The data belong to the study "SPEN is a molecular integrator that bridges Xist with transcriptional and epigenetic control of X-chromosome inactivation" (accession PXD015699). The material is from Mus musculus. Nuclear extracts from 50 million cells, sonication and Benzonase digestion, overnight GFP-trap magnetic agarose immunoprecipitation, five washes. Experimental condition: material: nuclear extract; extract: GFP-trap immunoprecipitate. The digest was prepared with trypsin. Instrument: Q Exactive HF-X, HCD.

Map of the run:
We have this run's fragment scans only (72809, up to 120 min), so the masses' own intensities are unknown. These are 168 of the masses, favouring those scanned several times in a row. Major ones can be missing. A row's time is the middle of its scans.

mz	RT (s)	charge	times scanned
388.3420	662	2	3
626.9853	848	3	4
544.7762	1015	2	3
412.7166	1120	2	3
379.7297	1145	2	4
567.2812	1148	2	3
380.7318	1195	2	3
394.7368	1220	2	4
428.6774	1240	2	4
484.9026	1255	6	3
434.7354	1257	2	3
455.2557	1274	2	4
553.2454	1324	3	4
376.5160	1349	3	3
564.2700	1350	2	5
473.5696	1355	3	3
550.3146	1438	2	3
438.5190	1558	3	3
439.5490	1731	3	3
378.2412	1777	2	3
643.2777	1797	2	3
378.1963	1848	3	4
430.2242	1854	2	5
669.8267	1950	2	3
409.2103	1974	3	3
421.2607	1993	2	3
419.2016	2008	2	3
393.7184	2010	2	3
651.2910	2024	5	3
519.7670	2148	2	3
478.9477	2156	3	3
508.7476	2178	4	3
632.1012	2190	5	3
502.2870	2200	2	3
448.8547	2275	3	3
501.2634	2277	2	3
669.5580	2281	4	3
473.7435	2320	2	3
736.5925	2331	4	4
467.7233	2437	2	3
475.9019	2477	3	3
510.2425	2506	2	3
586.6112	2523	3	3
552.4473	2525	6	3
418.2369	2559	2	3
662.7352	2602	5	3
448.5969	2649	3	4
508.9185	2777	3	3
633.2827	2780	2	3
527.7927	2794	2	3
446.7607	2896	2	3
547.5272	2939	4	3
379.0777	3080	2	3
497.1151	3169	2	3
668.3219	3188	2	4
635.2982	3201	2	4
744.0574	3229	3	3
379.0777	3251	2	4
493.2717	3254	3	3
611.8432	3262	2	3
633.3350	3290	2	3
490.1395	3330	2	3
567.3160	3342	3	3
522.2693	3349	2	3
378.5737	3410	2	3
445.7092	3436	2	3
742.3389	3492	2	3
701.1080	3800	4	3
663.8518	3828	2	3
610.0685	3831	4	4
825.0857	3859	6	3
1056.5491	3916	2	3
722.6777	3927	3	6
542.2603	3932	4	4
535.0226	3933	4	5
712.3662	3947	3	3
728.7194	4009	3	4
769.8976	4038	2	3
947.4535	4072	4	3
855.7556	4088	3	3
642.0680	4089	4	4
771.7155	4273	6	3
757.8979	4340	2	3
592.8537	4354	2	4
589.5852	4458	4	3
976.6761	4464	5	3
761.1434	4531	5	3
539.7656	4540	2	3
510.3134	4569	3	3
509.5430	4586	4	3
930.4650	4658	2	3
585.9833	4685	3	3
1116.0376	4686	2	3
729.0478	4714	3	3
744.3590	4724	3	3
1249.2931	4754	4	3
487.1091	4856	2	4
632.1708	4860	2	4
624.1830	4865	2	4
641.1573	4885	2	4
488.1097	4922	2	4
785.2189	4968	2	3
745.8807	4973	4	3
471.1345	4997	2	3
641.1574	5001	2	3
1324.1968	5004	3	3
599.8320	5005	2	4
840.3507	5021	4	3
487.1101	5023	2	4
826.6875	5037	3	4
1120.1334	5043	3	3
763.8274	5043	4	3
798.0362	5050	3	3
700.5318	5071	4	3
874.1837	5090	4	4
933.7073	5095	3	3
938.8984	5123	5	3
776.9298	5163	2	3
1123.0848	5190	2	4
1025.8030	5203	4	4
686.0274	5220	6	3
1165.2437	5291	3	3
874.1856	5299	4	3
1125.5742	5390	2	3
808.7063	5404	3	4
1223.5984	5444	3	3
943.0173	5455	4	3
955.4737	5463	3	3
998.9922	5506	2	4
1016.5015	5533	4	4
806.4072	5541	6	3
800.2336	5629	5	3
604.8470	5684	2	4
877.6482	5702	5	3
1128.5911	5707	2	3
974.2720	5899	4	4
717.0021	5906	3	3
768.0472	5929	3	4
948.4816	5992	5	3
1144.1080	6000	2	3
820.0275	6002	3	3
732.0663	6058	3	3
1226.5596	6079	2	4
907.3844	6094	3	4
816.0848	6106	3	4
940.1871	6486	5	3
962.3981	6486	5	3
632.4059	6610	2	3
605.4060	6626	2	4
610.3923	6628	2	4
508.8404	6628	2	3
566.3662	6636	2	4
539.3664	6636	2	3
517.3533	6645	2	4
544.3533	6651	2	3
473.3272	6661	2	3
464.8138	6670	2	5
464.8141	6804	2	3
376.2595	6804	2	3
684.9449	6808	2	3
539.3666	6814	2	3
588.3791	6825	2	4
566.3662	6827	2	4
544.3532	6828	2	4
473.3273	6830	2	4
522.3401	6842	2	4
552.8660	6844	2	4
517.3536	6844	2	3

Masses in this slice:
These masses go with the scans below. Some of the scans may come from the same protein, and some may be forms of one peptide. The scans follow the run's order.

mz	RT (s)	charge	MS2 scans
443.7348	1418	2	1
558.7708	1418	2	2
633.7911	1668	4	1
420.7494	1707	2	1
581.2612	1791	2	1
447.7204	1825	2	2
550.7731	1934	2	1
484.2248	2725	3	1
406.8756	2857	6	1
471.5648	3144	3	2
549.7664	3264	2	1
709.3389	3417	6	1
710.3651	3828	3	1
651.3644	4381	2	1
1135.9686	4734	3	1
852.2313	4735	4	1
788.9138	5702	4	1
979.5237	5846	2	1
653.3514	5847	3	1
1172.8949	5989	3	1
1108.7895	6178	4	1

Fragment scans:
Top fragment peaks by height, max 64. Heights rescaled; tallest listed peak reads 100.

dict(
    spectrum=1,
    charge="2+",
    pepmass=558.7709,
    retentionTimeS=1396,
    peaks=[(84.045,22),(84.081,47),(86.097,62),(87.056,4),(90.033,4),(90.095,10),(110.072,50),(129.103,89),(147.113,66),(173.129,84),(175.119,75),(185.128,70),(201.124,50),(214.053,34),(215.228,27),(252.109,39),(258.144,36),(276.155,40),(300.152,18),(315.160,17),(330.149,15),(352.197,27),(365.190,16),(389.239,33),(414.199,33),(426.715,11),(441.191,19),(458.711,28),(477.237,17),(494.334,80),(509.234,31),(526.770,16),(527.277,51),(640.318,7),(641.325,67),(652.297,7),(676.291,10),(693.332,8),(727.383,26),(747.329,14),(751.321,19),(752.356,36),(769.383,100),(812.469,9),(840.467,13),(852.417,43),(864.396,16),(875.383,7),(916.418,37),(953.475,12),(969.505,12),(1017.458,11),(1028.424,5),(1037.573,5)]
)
Sequence: VTM(ox)QNLNDR(+10) - 0.99
Protein: Keratin, type I cytoskeletal 16 (KRT16, P08779, Homo sapiens) (or a close relative), a common contaminant
Ions assigned:
mz,ion
185.128,y1 +R(+10)
300.152,y2 +D
414.199,y3 +N
527.277,y4 +L
641.325,y5 +N
769.383,y6 +Q
916.418,y7 +M(ox)
458.711,y7(2+)
1017.458,y8 +T
509.234,y8(2+)
201.124,b2 +VT
752.356,y6-17
852.417,y7-64
426.715,y7-64(2+)
477.237,y8-64(2+)
330.149,b3-18
173.129,a2
526.770,precursor-64(2+)
84.045,Q-17 immonium
86.097,L/I immonium
87.056,N immonium

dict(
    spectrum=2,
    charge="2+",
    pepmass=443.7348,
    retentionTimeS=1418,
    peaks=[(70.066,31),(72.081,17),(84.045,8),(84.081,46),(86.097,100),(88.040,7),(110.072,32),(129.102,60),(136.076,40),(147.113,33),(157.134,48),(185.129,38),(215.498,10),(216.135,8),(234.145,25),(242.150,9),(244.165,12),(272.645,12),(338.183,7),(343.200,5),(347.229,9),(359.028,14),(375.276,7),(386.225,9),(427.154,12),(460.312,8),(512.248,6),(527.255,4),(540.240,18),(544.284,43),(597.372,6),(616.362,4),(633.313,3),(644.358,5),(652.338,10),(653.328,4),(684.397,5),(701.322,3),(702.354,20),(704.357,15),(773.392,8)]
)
Sequence: DSSHLISK - 0.99
Protein: UDP-N-acetylglucosamine transferase subunit ALG13 (Alg13, Q9D8C3)
Ions assigned:
mz,ion
147.113,y1 +K
234.145,y2 +S
347.229,y3 +I
460.312,y4 +L
597.372,y5 +H
684.397,y6 +S
386.225,y7(2+) +S
427.154,b4
540.240,b5 +L
653.328,b6 +I
129.102,y1-18
216.135,y2-18
88.040,a1
512.248,a5
338.183,int SHL
84.081,K-17 immonium
86.097,L/I immonium
110.072,H immonium

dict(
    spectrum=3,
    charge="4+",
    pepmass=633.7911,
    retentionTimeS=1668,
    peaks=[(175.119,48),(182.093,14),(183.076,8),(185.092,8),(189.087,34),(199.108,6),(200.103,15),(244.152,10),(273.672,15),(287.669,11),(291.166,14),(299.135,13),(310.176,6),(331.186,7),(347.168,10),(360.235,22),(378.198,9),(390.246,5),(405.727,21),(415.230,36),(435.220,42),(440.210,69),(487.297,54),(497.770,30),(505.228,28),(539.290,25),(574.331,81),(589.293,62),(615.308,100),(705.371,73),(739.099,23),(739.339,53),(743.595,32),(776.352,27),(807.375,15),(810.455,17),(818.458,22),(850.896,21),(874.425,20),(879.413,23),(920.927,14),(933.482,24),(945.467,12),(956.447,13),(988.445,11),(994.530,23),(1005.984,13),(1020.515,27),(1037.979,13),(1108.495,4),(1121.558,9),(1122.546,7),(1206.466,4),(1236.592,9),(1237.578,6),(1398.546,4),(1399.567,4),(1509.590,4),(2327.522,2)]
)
Sequence: STQSENQHQGAQDTSDLMSPSKR - 0.99
Protein: Integrator complex subunit 10 (Ints10, Q8K2A7)
Ions assigned:
mz,ion
175.119,y1 +R
390.246,y3 +SK
487.297,y4 +P
244.152,y4(2+)
574.331,y5 +S
287.669,y5(2+)
705.371,y6 +M
818.458,y7 +L
933.482,y8 +D
1020.515,y9 +S
1121.558,y10 +T
1236.592,y11 +D
879.413,y16(2+)
1108.495,y20(2+)
739.339,y20(3+)
189.087,b2 +ST
299.135,b3-18

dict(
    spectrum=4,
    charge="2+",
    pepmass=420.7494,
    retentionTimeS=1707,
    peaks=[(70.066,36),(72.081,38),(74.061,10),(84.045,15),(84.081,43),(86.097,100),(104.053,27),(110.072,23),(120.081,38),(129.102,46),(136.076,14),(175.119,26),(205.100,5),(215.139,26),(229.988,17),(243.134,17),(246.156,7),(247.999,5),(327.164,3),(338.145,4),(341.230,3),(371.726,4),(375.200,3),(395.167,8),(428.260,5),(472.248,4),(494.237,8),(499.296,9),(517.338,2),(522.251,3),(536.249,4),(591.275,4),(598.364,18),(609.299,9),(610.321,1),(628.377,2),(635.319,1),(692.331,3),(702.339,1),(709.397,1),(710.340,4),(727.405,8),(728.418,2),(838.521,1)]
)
Sequence: IEVASSVK(+8) - 0.85
Protein: Sarcoplasmic/endoplasmic reticulum calcium ATPase 2 (Atp2a2, O55143)
Ions assigned:
mz,ion
341.230,y3 +SVK(+8)
428.260,y4 +S
499.296,y5 +A
598.364,y6 +V
727.405,y7 +E
243.134,b2 +IE
709.397,y7-18
215.139,a2
72.081,V immonium
84.045,E-18 immonium
86.097,L/I immonium

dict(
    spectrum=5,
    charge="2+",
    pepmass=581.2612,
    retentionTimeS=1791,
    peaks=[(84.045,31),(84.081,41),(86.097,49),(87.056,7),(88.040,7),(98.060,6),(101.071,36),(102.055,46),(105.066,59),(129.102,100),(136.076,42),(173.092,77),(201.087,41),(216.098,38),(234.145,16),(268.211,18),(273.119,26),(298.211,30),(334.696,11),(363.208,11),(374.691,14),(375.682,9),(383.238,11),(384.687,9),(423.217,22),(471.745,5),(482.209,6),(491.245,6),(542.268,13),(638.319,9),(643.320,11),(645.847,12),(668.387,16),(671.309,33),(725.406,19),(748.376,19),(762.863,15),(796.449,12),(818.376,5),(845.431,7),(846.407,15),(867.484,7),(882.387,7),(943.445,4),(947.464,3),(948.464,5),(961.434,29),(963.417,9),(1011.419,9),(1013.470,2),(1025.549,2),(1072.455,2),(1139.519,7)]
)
Sequence: no reliable match
Several fragments fit a peptide of similar m/z: QRQEEPPPGPQRPDPPASAAAGPGNPKR/5 at m/z 581.30, with b4 542.268, y6 668.387, b5 671.309, y7 725.406, y9 867.484, y11 1025.549

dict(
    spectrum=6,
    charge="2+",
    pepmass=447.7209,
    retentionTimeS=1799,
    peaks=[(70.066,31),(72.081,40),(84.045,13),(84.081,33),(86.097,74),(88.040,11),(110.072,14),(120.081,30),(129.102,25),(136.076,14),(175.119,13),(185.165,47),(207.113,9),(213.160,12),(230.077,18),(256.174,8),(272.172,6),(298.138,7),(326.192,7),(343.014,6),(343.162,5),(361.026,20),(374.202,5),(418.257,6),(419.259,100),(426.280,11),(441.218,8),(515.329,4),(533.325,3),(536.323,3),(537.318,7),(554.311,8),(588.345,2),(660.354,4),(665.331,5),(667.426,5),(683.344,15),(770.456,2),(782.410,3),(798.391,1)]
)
Sequence: no reliable match

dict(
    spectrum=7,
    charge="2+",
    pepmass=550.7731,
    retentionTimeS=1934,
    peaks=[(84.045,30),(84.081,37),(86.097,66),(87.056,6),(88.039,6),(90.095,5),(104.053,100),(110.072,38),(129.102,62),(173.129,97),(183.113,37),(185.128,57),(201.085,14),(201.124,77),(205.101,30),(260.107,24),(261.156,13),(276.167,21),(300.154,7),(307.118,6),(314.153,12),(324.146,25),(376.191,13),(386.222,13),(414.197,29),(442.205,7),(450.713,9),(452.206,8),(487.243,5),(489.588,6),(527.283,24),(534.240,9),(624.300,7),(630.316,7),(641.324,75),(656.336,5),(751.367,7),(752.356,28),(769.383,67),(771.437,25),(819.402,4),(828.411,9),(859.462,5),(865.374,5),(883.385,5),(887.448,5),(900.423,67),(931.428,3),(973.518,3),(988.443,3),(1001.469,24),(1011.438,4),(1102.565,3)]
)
Against scan 1, the neutral mass is about 16.00 Da lighter. The peaks in common include scan 1's b2, y1, y2, y3, y4, y5 and y6. Shifted by that mass, divided by the ion's charge: scan 1's y7 to 900.423, y7(2+) to 450.713, y8 to 1001.469.
Sequence: VTMQNLNDR(+10) - 0.99
Protein: Keratin, type I cytoskeletal 16 (KRT16, P08779, Homo sapiens) (or a close relative), a common contaminant
Ions assigned:
mz,ion
185.128,y1 +R(+10)
300.154,y2 +D
414.197,y3 +N
527.283,y4 +L
641.324,y5 +N
769.383,y6 +Q
900.423,y7 +M
450.713,y7(2+)
1001.469,y8 +T
201.124,b2 +VT
624.300,y5-17
751.367,y6-18
752.356,y6-17
376.191,y6-18(2+)
183.113,b2-18
314.153,b3-18
173.129,a2
260.107,int MQ
84.045,Q-17 immonium
86.097,L/I immonium
87.056,N immonium
88.039,D immonium
104.053,M immonium

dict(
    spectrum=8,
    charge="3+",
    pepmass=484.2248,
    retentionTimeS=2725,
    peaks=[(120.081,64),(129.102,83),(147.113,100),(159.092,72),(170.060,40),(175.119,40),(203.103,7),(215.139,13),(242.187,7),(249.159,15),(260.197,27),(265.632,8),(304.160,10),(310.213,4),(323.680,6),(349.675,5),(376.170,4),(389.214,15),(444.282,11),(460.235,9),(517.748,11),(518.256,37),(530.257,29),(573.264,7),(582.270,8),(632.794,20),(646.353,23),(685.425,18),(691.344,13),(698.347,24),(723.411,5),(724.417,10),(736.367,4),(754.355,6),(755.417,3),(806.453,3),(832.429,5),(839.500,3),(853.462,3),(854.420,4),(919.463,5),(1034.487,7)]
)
Sequence: WTEDSWKEVDR - 0.99
Protein: Poly(A)-specific ribonuclease PARN (Parn, Q8VDG3)
Ions assigned:
mz,ion
175.119,y1 +R
389.214,y3 +VD
518.256,y4 +E
646.353,y5 +K
323.680,y5(2+)
832.429,y6 +W
919.463,y7 +S
460.235,y7(2+)
1034.487,y8 +D
517.748,y8(2+)
582.270,y9(2+) +E
632.794,y10(2+) +T
573.264,y9-18(2+)
159.092,W immonium

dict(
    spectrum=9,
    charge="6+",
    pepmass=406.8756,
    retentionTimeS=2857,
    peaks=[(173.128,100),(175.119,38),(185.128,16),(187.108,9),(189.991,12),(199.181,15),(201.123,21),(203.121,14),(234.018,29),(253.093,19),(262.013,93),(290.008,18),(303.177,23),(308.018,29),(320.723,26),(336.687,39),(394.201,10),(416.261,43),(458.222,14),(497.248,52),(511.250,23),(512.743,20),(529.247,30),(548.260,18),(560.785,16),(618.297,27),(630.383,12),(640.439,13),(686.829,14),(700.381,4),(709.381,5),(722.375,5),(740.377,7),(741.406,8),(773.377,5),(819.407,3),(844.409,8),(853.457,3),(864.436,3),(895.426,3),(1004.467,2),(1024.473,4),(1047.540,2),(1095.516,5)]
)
Sequence: SIAADHKDLIHDVSFDFHGRR - 0.90
Protein: Nucleoporin SEH1 (Seh1l, Q8R2U0)
Ions assigned:
mz,ion
175.119,y1 +R
336.687,y5(2+)
394.201,y6(2+) +D
511.250,y8(2+) +SF
560.785,y9(2+) +V
618.297,y10(2+) +D
686.829,y11(2+) +H
201.123,b2 +SI
458.222,b5 +AAD
1004.467,y8-17
1047.540,b10-17
173.128,a2

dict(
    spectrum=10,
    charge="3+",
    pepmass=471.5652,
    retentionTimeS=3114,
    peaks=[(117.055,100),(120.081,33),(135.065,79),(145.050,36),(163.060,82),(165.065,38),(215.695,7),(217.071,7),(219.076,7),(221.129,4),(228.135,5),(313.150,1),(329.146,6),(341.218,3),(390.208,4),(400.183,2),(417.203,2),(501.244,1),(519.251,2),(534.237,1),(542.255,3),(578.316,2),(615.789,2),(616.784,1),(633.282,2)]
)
Sequence: VQIFEYNENTR - 0.90
Protein: Nucleoporin SEH1 (Seh1l, Q8R2U0)
Ions assigned:
mz,ion
390.208,y3 +NTR
519.251,y4 +E
228.135,b2 +VQ
341.218,b3 +I
501.244,y4-18
120.081,F immonium

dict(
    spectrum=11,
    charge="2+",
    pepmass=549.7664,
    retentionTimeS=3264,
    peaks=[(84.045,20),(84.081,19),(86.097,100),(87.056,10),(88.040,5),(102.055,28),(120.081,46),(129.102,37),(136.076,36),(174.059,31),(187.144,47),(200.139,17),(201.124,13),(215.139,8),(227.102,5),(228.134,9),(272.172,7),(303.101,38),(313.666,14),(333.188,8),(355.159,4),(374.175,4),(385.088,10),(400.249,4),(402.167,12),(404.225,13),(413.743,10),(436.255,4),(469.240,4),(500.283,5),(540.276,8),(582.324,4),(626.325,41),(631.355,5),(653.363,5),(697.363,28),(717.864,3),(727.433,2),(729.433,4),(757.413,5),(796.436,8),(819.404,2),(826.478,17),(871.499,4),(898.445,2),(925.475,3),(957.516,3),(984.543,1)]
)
Sequence: (ac)-MEVAPEQPR - 0.99
Protein: Endothelial transcription factor GATA-2 (Gata2, O09100)
Ions assigned:
mz,ion
272.172,y2 +PR
626.325,y5 +PEQ
313.666,y5(2+)
697.363,y6 +A
796.436,y7 +V
925.475,y8 +E
174.059,b1 +(ac)-M
303.101,b2 +E
402.167,b3 +V
374.175,a3
355.159,int PEQ
84.045,E-18 immonium
102.055,E immonium

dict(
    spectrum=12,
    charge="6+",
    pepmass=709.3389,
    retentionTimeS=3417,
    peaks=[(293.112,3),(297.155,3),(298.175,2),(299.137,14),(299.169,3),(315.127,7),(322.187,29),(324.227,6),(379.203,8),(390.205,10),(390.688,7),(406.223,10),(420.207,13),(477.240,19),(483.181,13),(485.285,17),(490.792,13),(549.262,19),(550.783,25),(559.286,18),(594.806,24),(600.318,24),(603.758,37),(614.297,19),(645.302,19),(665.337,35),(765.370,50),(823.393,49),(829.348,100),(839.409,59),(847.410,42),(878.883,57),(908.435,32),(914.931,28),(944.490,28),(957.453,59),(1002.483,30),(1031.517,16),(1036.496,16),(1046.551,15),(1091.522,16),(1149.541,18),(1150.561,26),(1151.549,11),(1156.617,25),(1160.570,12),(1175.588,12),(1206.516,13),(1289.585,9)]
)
Sequence: IQHSMHYGHDPLLYYSQTAGHILSSQHFYPQHSSQR - 0.90
Protein: UDP-N-acetylglucosamine transferase subunit ALG13 (Alg13, Q9D8C3)
Ions assigned:
mz,ion
390.205,y3 +SQR
477.240,y4 +S
614.297,y5 +H
839.409,y7 +PQ
420.207,y7(2+)
1002.483,y8 +Y
1149.541,y9 +F
379.203,b3 +IQH
1206.516,b10
603.758,b10(2+)
765.370,b13(2+) +PLL
299.137,y5-17(2+)
1031.517,y18-18(2+)
324.227,int PLL

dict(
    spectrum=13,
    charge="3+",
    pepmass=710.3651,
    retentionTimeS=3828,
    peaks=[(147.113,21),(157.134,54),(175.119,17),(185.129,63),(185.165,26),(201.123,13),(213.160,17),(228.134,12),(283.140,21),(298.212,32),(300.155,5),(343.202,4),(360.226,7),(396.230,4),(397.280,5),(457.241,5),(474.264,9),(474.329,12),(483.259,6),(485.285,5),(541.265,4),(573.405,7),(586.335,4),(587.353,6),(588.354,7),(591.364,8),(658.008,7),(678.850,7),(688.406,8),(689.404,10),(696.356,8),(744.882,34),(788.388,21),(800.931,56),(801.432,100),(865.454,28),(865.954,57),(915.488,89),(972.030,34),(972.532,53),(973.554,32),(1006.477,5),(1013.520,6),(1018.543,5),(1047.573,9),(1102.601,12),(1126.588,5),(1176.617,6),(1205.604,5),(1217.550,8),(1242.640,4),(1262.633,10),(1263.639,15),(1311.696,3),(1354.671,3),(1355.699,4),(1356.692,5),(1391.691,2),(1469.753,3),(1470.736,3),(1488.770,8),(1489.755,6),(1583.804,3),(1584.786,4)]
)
Sequence: ASPANLSPQSEVYGHFLGVR - 0.90
Protein: Zinc finger protein GLIS3 (Glis3, Q6XP49)
Ions assigned:
mz,ion
175.119,y1 +R
591.364,y5
1047.573,y9
1176.617,y10 +E
1263.639,y11 +S
1391.691,y12 +Q
696.356,y12(2+)
1488.770,y13 +P
744.882,y13(2+)
788.388,y14(2+) +S
1470.736,y13-18
228.134,a3

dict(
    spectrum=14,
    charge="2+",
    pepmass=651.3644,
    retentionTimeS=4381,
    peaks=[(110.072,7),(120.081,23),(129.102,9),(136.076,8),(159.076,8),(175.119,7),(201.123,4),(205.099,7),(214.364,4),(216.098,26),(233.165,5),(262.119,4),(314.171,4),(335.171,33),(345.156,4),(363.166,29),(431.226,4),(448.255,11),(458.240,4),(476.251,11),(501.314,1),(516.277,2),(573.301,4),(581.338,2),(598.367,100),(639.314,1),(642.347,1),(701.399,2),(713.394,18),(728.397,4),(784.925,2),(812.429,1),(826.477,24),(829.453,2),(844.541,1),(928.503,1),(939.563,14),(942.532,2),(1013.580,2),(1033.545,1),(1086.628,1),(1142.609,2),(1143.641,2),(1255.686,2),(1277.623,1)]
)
Sequence: unassigned

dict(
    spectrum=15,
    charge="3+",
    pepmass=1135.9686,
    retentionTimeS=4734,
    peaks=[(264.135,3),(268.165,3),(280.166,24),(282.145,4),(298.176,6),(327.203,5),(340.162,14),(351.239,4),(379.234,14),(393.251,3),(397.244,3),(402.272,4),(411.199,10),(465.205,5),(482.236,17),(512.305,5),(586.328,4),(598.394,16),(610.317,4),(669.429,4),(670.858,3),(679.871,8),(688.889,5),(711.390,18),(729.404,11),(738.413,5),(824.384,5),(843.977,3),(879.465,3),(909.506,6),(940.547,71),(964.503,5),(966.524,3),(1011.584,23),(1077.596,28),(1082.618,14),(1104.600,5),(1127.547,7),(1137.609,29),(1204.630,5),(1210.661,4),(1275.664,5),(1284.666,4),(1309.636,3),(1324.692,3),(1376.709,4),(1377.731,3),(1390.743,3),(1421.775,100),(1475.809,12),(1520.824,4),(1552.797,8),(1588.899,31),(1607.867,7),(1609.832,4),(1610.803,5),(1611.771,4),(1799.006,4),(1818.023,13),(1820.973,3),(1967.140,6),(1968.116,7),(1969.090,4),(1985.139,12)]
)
Sequence: VVQSFSTSKLPTTVLPISVPNQAAPSSAPVAIAK - 0.90
Protein: YEATS domain-containing protein 2 (Yeats2, Q3TUF7)
Ions assigned:
mz,ion
402.272,y4
598.394,y6 +PV
669.429,y7 +A
940.547,y10 +PSS
1011.584,y11 +A
1082.618,y12 +A
1210.661,y13 +Q
1421.775,y15 +PN
711.390,y15(2+)
1520.824,y16 +V
1607.867,y17 +S
1818.023,y19 +PI
909.506,y19(2+)
327.203,b3 +VVQ
964.503,b9
1077.596,b10 +L
1475.809,b14
738.413,b14(2+)
1588.899,b15 +L
1799.006,b17 +PI
1985.139,b19 +SV
679.871,b13-18(2+)
729.404,b14-18(2+)
1967.140,b19-18
1968.116,b19-17
268.165,int APV
280.166,int PIS-18
298.176,int PIS
340.162,int PNQ
397.244,int PISV
411.199,int PNQA
482.236,int PNQAA
512.305,int PTTVL

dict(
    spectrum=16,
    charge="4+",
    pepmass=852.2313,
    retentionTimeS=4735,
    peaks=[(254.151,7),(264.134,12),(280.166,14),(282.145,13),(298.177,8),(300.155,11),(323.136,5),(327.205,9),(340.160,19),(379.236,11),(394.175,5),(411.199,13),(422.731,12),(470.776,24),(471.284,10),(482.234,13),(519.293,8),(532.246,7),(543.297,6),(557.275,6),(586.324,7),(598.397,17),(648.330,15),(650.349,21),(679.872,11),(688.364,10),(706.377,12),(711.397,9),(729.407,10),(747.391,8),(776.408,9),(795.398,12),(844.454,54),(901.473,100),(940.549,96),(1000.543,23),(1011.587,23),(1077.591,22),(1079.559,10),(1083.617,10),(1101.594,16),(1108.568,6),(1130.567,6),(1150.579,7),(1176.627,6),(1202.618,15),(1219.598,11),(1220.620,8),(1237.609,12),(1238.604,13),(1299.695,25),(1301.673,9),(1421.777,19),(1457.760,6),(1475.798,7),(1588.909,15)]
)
Same neutral mass as scan 15, in a different charge state and at about the same time. Recurring here: scan 15's b10, b14, b15, y6, y10, y11, y15 and y15(2+).
Sequence: VVQSFSTSKLPTTVLPISVPNQAAPSSAPVAIAK - 0.90
Protein: YEATS domain-containing protein 2 (Yeats2, Q3TUF7)
Ions assigned:
mz,ion
598.397,y6
940.549,y10
470.776,y10(2+)
1011.587,y11 +A
1421.777,y15
711.397,y15(2+)
327.205,b3 +VVQ
648.330,b6 +SFS
1077.591,b10
1475.798,b14
1588.909,b15 +L
543.297,b5-18
679.872,b13-18(2+)
729.407,b14-18(2+)
280.166,int PIS-18
282.145,int PTT-18
298.177,int PIS
300.155,int PTT
340.160,int PNQ
411.199,int PNQA
482.234,int PNQAA

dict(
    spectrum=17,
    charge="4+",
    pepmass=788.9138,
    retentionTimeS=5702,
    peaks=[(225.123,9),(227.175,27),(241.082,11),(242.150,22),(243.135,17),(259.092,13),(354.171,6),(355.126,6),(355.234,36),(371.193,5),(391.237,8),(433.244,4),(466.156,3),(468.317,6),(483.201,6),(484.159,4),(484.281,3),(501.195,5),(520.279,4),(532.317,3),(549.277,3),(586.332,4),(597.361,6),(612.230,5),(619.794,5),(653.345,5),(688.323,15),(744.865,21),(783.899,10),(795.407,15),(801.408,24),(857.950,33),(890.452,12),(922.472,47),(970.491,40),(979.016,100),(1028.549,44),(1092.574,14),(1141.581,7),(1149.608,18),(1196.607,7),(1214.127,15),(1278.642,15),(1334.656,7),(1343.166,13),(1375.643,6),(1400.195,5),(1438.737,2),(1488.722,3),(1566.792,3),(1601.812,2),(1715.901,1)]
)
Sequence: LLQLEEENQVLELLIHRDGDFQELMK - 0.99
Protein: Mediator of RNA polymerase II transcription subunit 4 (Med4, Q9CQA5)
Ions assigned:
mz,ion
391.237,y3 +LMK
520.279,y4 +E
795.407,y6 +FQ
619.794,y10(2+)
1375.643,y11 +H
688.323,y11(2+)
1488.722,y12 +I
744.865,y12(2+)
1601.812,y13 +L
801.408,y13(2+)
857.950,y14(2+) +L
922.472,y15(2+) +E
979.016,y16(2+) +L
1028.549,y17(2+) +V
1092.574,y18(2+) +Q
1149.608,y19(2+) +N
1214.127,y20(2+) +E
1278.642,y21(2+) +E
1343.166,y22(2+) +E
227.175,b2 +LL
355.234,b3 +Q
468.317,b4 +L
597.361,b5 +E
1196.607,b10
1438.737,b12 +LE
1334.656,y22-17(2+)
225.123,int LE-18
241.082,int EE-18
242.150,int LQ
243.135,int LE
259.092,int EE
371.193,int QLE
501.195,int EENQ

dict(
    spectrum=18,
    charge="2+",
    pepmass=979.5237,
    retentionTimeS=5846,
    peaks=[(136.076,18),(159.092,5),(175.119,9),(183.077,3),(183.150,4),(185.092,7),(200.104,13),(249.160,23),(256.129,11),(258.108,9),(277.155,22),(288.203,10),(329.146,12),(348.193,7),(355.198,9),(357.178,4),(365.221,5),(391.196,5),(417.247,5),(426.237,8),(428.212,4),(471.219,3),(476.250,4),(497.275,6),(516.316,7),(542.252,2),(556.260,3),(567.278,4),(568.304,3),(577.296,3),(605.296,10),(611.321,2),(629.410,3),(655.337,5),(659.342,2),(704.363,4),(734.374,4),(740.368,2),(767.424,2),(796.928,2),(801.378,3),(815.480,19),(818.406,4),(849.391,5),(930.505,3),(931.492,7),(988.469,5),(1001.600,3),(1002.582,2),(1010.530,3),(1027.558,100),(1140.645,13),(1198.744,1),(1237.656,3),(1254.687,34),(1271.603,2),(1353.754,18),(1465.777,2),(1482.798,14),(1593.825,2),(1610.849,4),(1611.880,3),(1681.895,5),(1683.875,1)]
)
Sequence: YLAQEVNIPDWIVELR - 0.99
Protein: Ribosomal biogenesis protein LAS1L (Las1l, A2BE28)
Ions assigned:
mz,ion
175.119,y1 +R
288.203,y2 +L
417.247,y3 +E
516.316,y4 +V
815.480,y6 +WI
930.505,y7 +D
1027.558,y8 +P
1140.645,y9 +I
1254.687,y10 +N
1353.754,y11 +V
1482.798,y12 +E
1610.849,y13 +Q
1681.895,y14 +A
277.155,b2 +YL
348.193,b3 +A
476.250,b4 +Q
605.296,b5 +E
704.363,b6 +V
818.406,b7 +N
931.492,b8 +I
1237.656,y10-17
1465.777,y12-17
1593.825,y13-17
796.928,y13-18(2+)
801.378,b7-17
1010.530,b9-18
249.160,a2
577.296,a5
200.104,int AQ
258.108,int QE
329.146,int AQE
357.178,int QEV
428.212,int AQEV
471.219,int QEVN
611.321,int PDWIV
740.368,int PDWIVE
136.076,Y immonium
159.092,W immonium

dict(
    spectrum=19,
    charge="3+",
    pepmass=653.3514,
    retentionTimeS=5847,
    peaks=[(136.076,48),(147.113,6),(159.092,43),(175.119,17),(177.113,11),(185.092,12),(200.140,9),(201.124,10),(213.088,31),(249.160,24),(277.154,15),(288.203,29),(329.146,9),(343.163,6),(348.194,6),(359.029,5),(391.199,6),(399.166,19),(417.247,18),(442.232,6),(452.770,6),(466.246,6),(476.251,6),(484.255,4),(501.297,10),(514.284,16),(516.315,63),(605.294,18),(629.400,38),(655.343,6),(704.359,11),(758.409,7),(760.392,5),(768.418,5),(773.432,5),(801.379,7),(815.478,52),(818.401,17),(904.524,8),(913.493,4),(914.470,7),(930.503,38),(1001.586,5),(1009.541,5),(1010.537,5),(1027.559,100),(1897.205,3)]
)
The same neutral mass as scan 18, at another charge and at about the same time. Shared peaks include that scan's b7, y1, y2, y3, y4, y6, y7 and y8.
Sequence: YLAQEVNIPDWIVELR - 0.99
Protein: Ribosomal biogenesis protein LAS1L (Las1l, A2BE28)
Ions assigned:
mz,ion
175.119,y1 +R
288.203,y2 +L
417.247,y3 +E
516.315,y4 +V
629.400,y5 +I
815.478,y6 +W
930.503,y7 +D
1027.559,y8 +P
514.284,y8(2+)
277.154,b2 +YL
348.194,b3 +A
476.251,b4 +Q
605.294,b5 +E
704.359,b6 +V
818.401,b7 +N
1009.541,y8-18
801.379,b7-17
914.470,b8-17
1010.537,b9-18
249.160,a2
185.092,int PD-28
213.088,int PD
329.146,int AQE
343.163,int EVN
399.166,int PDW
442.232,int LAQE
136.076,Y immonium
159.092,W immonium

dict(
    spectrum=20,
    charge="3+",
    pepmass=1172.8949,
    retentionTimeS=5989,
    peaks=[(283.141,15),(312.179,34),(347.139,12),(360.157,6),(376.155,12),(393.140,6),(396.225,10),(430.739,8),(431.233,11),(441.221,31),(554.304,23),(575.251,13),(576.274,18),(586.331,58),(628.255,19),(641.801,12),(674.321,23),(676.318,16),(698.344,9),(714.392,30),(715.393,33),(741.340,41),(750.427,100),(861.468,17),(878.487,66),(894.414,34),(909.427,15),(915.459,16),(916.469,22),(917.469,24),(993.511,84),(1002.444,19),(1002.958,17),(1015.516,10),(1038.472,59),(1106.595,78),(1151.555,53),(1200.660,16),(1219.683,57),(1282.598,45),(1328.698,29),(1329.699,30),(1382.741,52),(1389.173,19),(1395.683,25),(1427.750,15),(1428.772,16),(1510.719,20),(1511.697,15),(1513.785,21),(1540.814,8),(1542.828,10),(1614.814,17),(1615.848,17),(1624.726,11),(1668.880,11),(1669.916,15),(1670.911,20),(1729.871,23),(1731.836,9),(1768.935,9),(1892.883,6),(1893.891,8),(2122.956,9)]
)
Sequence: LPGQTEDPAELMLDNYDTMYLLDQPVIEHR - 0.75; alternatively PLGQTEDPAELMLDNYDTMYLLDQPVIEHR - 0.20
Protein: Ribosomal biogenesis protein LAS1L (Las1l, A2BE28), if the peptide is right
Ions assigned under the best match:
mz,ion
312.179,y2 +HR
441.221,y3 +E
554.304,y4 +I
750.427,y6 +PV
878.487,y7 +Q
993.511,y8 +D
1106.595,y9 +L
1219.683,y10 +L
1382.741,y11 +Y
1513.785,y12 +M
1614.814,y13 +T
1729.871,y14 +D
396.225,b4
741.340,b7 +TED
909.427,b9 +PA
1038.472,b10 +E
1151.555,b11 +L
1282.598,b12 +M
1395.683,b13 +L
1510.719,b14 +D
861.468,y7-17
430.739,y7-18(2+)
431.233,y7-17(2+)
283.141,int PGQ
360.157,int MLD
393.140,int DNY
628.255,int PGQTED

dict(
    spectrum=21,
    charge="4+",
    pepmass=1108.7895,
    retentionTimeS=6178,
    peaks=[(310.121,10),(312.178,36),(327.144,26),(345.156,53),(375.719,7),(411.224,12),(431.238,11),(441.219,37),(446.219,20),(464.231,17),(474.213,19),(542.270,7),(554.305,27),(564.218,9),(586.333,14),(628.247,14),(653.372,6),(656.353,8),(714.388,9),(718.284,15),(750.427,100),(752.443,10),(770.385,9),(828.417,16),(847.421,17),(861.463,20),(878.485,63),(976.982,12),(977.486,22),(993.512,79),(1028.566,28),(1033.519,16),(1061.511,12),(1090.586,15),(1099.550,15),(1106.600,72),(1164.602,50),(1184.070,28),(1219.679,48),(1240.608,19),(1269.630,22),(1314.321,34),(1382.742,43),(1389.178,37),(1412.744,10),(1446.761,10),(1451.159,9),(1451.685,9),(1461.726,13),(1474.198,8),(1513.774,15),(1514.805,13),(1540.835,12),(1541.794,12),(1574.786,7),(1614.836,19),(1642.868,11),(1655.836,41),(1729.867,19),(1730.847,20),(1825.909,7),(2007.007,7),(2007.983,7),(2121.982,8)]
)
Sequence: WGTFPLGRLPGQTEDPAELMLDNYDTMYLLDQPVIEHR at M+1 - 0.40; alternatively WGTFPLGRLPGQTEDPAELMLDN(deam)YDTMYLLDQPVIEHR - 0.30
Protein: Ribosomal biogenesis protein LAS1L (Las1l, A2BE28), if the peptide is right
Ions assigned under the best match:
mz,ion
312.178,y2 +HR
441.219,y3 +E
554.305,y4 +I
653.372,y5 +V
750.427,y6 +P
375.719,y6(2+)
878.485,y7 +Q
993.512,y8 +D
1106.600,y9 +L
1219.679,y10 +L
1382.742,y11 +Y
1513.774,y12 +M
1614.836,y13 +T
1729.867,y14 +D
2121.982,y17 +DNY
1061.511,y17(2+)
345.156,b3 +WGT
1028.566,b9
1655.836,b15
828.417,b15(2+)
976.982,b18(2+) +PAE
1033.519,b19(2+) +L
861.463,y7-17
431.238,y7-17(2+)
327.144,b3-18
474.213,b4-18
1451.159,b26-17(2+)
411.224,int PAEL
977.486,b18(2+)+i

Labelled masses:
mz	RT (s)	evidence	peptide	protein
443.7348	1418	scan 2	DSSHLISK	Alg13
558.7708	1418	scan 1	VTM(ox)QNLNDR(+10)	KRT16 of Homo sapiens (or a close relative), a contaminant
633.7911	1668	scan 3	STQSENQHQGAQDTSDLMSPSKR	Ints10
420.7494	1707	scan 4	IEVASSVK(+8)	Atp2a2
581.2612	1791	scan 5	not assigned	-
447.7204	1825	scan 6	not assigned	-
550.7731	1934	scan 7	VTMQNLNDR(+10)	KRT16 of Homo sapiens (or a close relative), a contaminant
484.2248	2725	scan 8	WTEDSWKEVDR	Parn
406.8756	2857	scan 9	SIAADHKDLIHDVSFDFHGRR	Seh1l
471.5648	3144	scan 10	VQIFEYNENTR	Seh1l
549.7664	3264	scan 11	(ac)-MEVAPEQPR	Gata2
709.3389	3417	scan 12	IQHSMHYGHDPLLYYSQTAGHILSSQHFYPQHSSQR	Alg13
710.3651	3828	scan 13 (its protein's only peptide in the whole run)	ASPANLSPQSEVYGHFLGVR	Glis3 (rests on one peptide)
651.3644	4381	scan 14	not assigned	-
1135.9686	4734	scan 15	VVQSFSTSKLPTTVLPISVPNQAAPSSAPVAIAK	Yeats2
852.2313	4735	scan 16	VVQSFSTSKLPTTVLPISVPNQAAPSSAPVAIAK	Yeats2
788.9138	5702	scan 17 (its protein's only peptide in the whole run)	LLQLEEENQVLELLIHRDGDFQELMK	Med4 (rests on one peptide)
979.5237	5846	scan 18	YLAQEVNIPDWIVELR	Las1l
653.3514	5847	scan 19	YLAQEVNIPDWIVELR	Las1l
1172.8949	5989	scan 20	LPGQTEDPAELMLDNYDTMYLLDQPVIEHR (uncertain)	Las1l, if the peptide is right
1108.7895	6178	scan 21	WGTFPLGRLPGQTEDPAELMLDNYDTMYLLDQPVIEHR at M+1 (only a guess)	Las1l, if the peptide is right

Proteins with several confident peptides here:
- Scans 2 and 12: 2 peptides of UDP-N-acetylglucosamine transferase subunit ALG13 (Alg13, Q9D8C3). These scans cover residues 609-644 and 654-661 of its 1166 residues.
- Scans 9 and 10: 2 peptides of Nucleoporin SEH1 (Seh1l, Q8R2U0). These scans cover residues 6-26 and 197-207 of its 360 residues.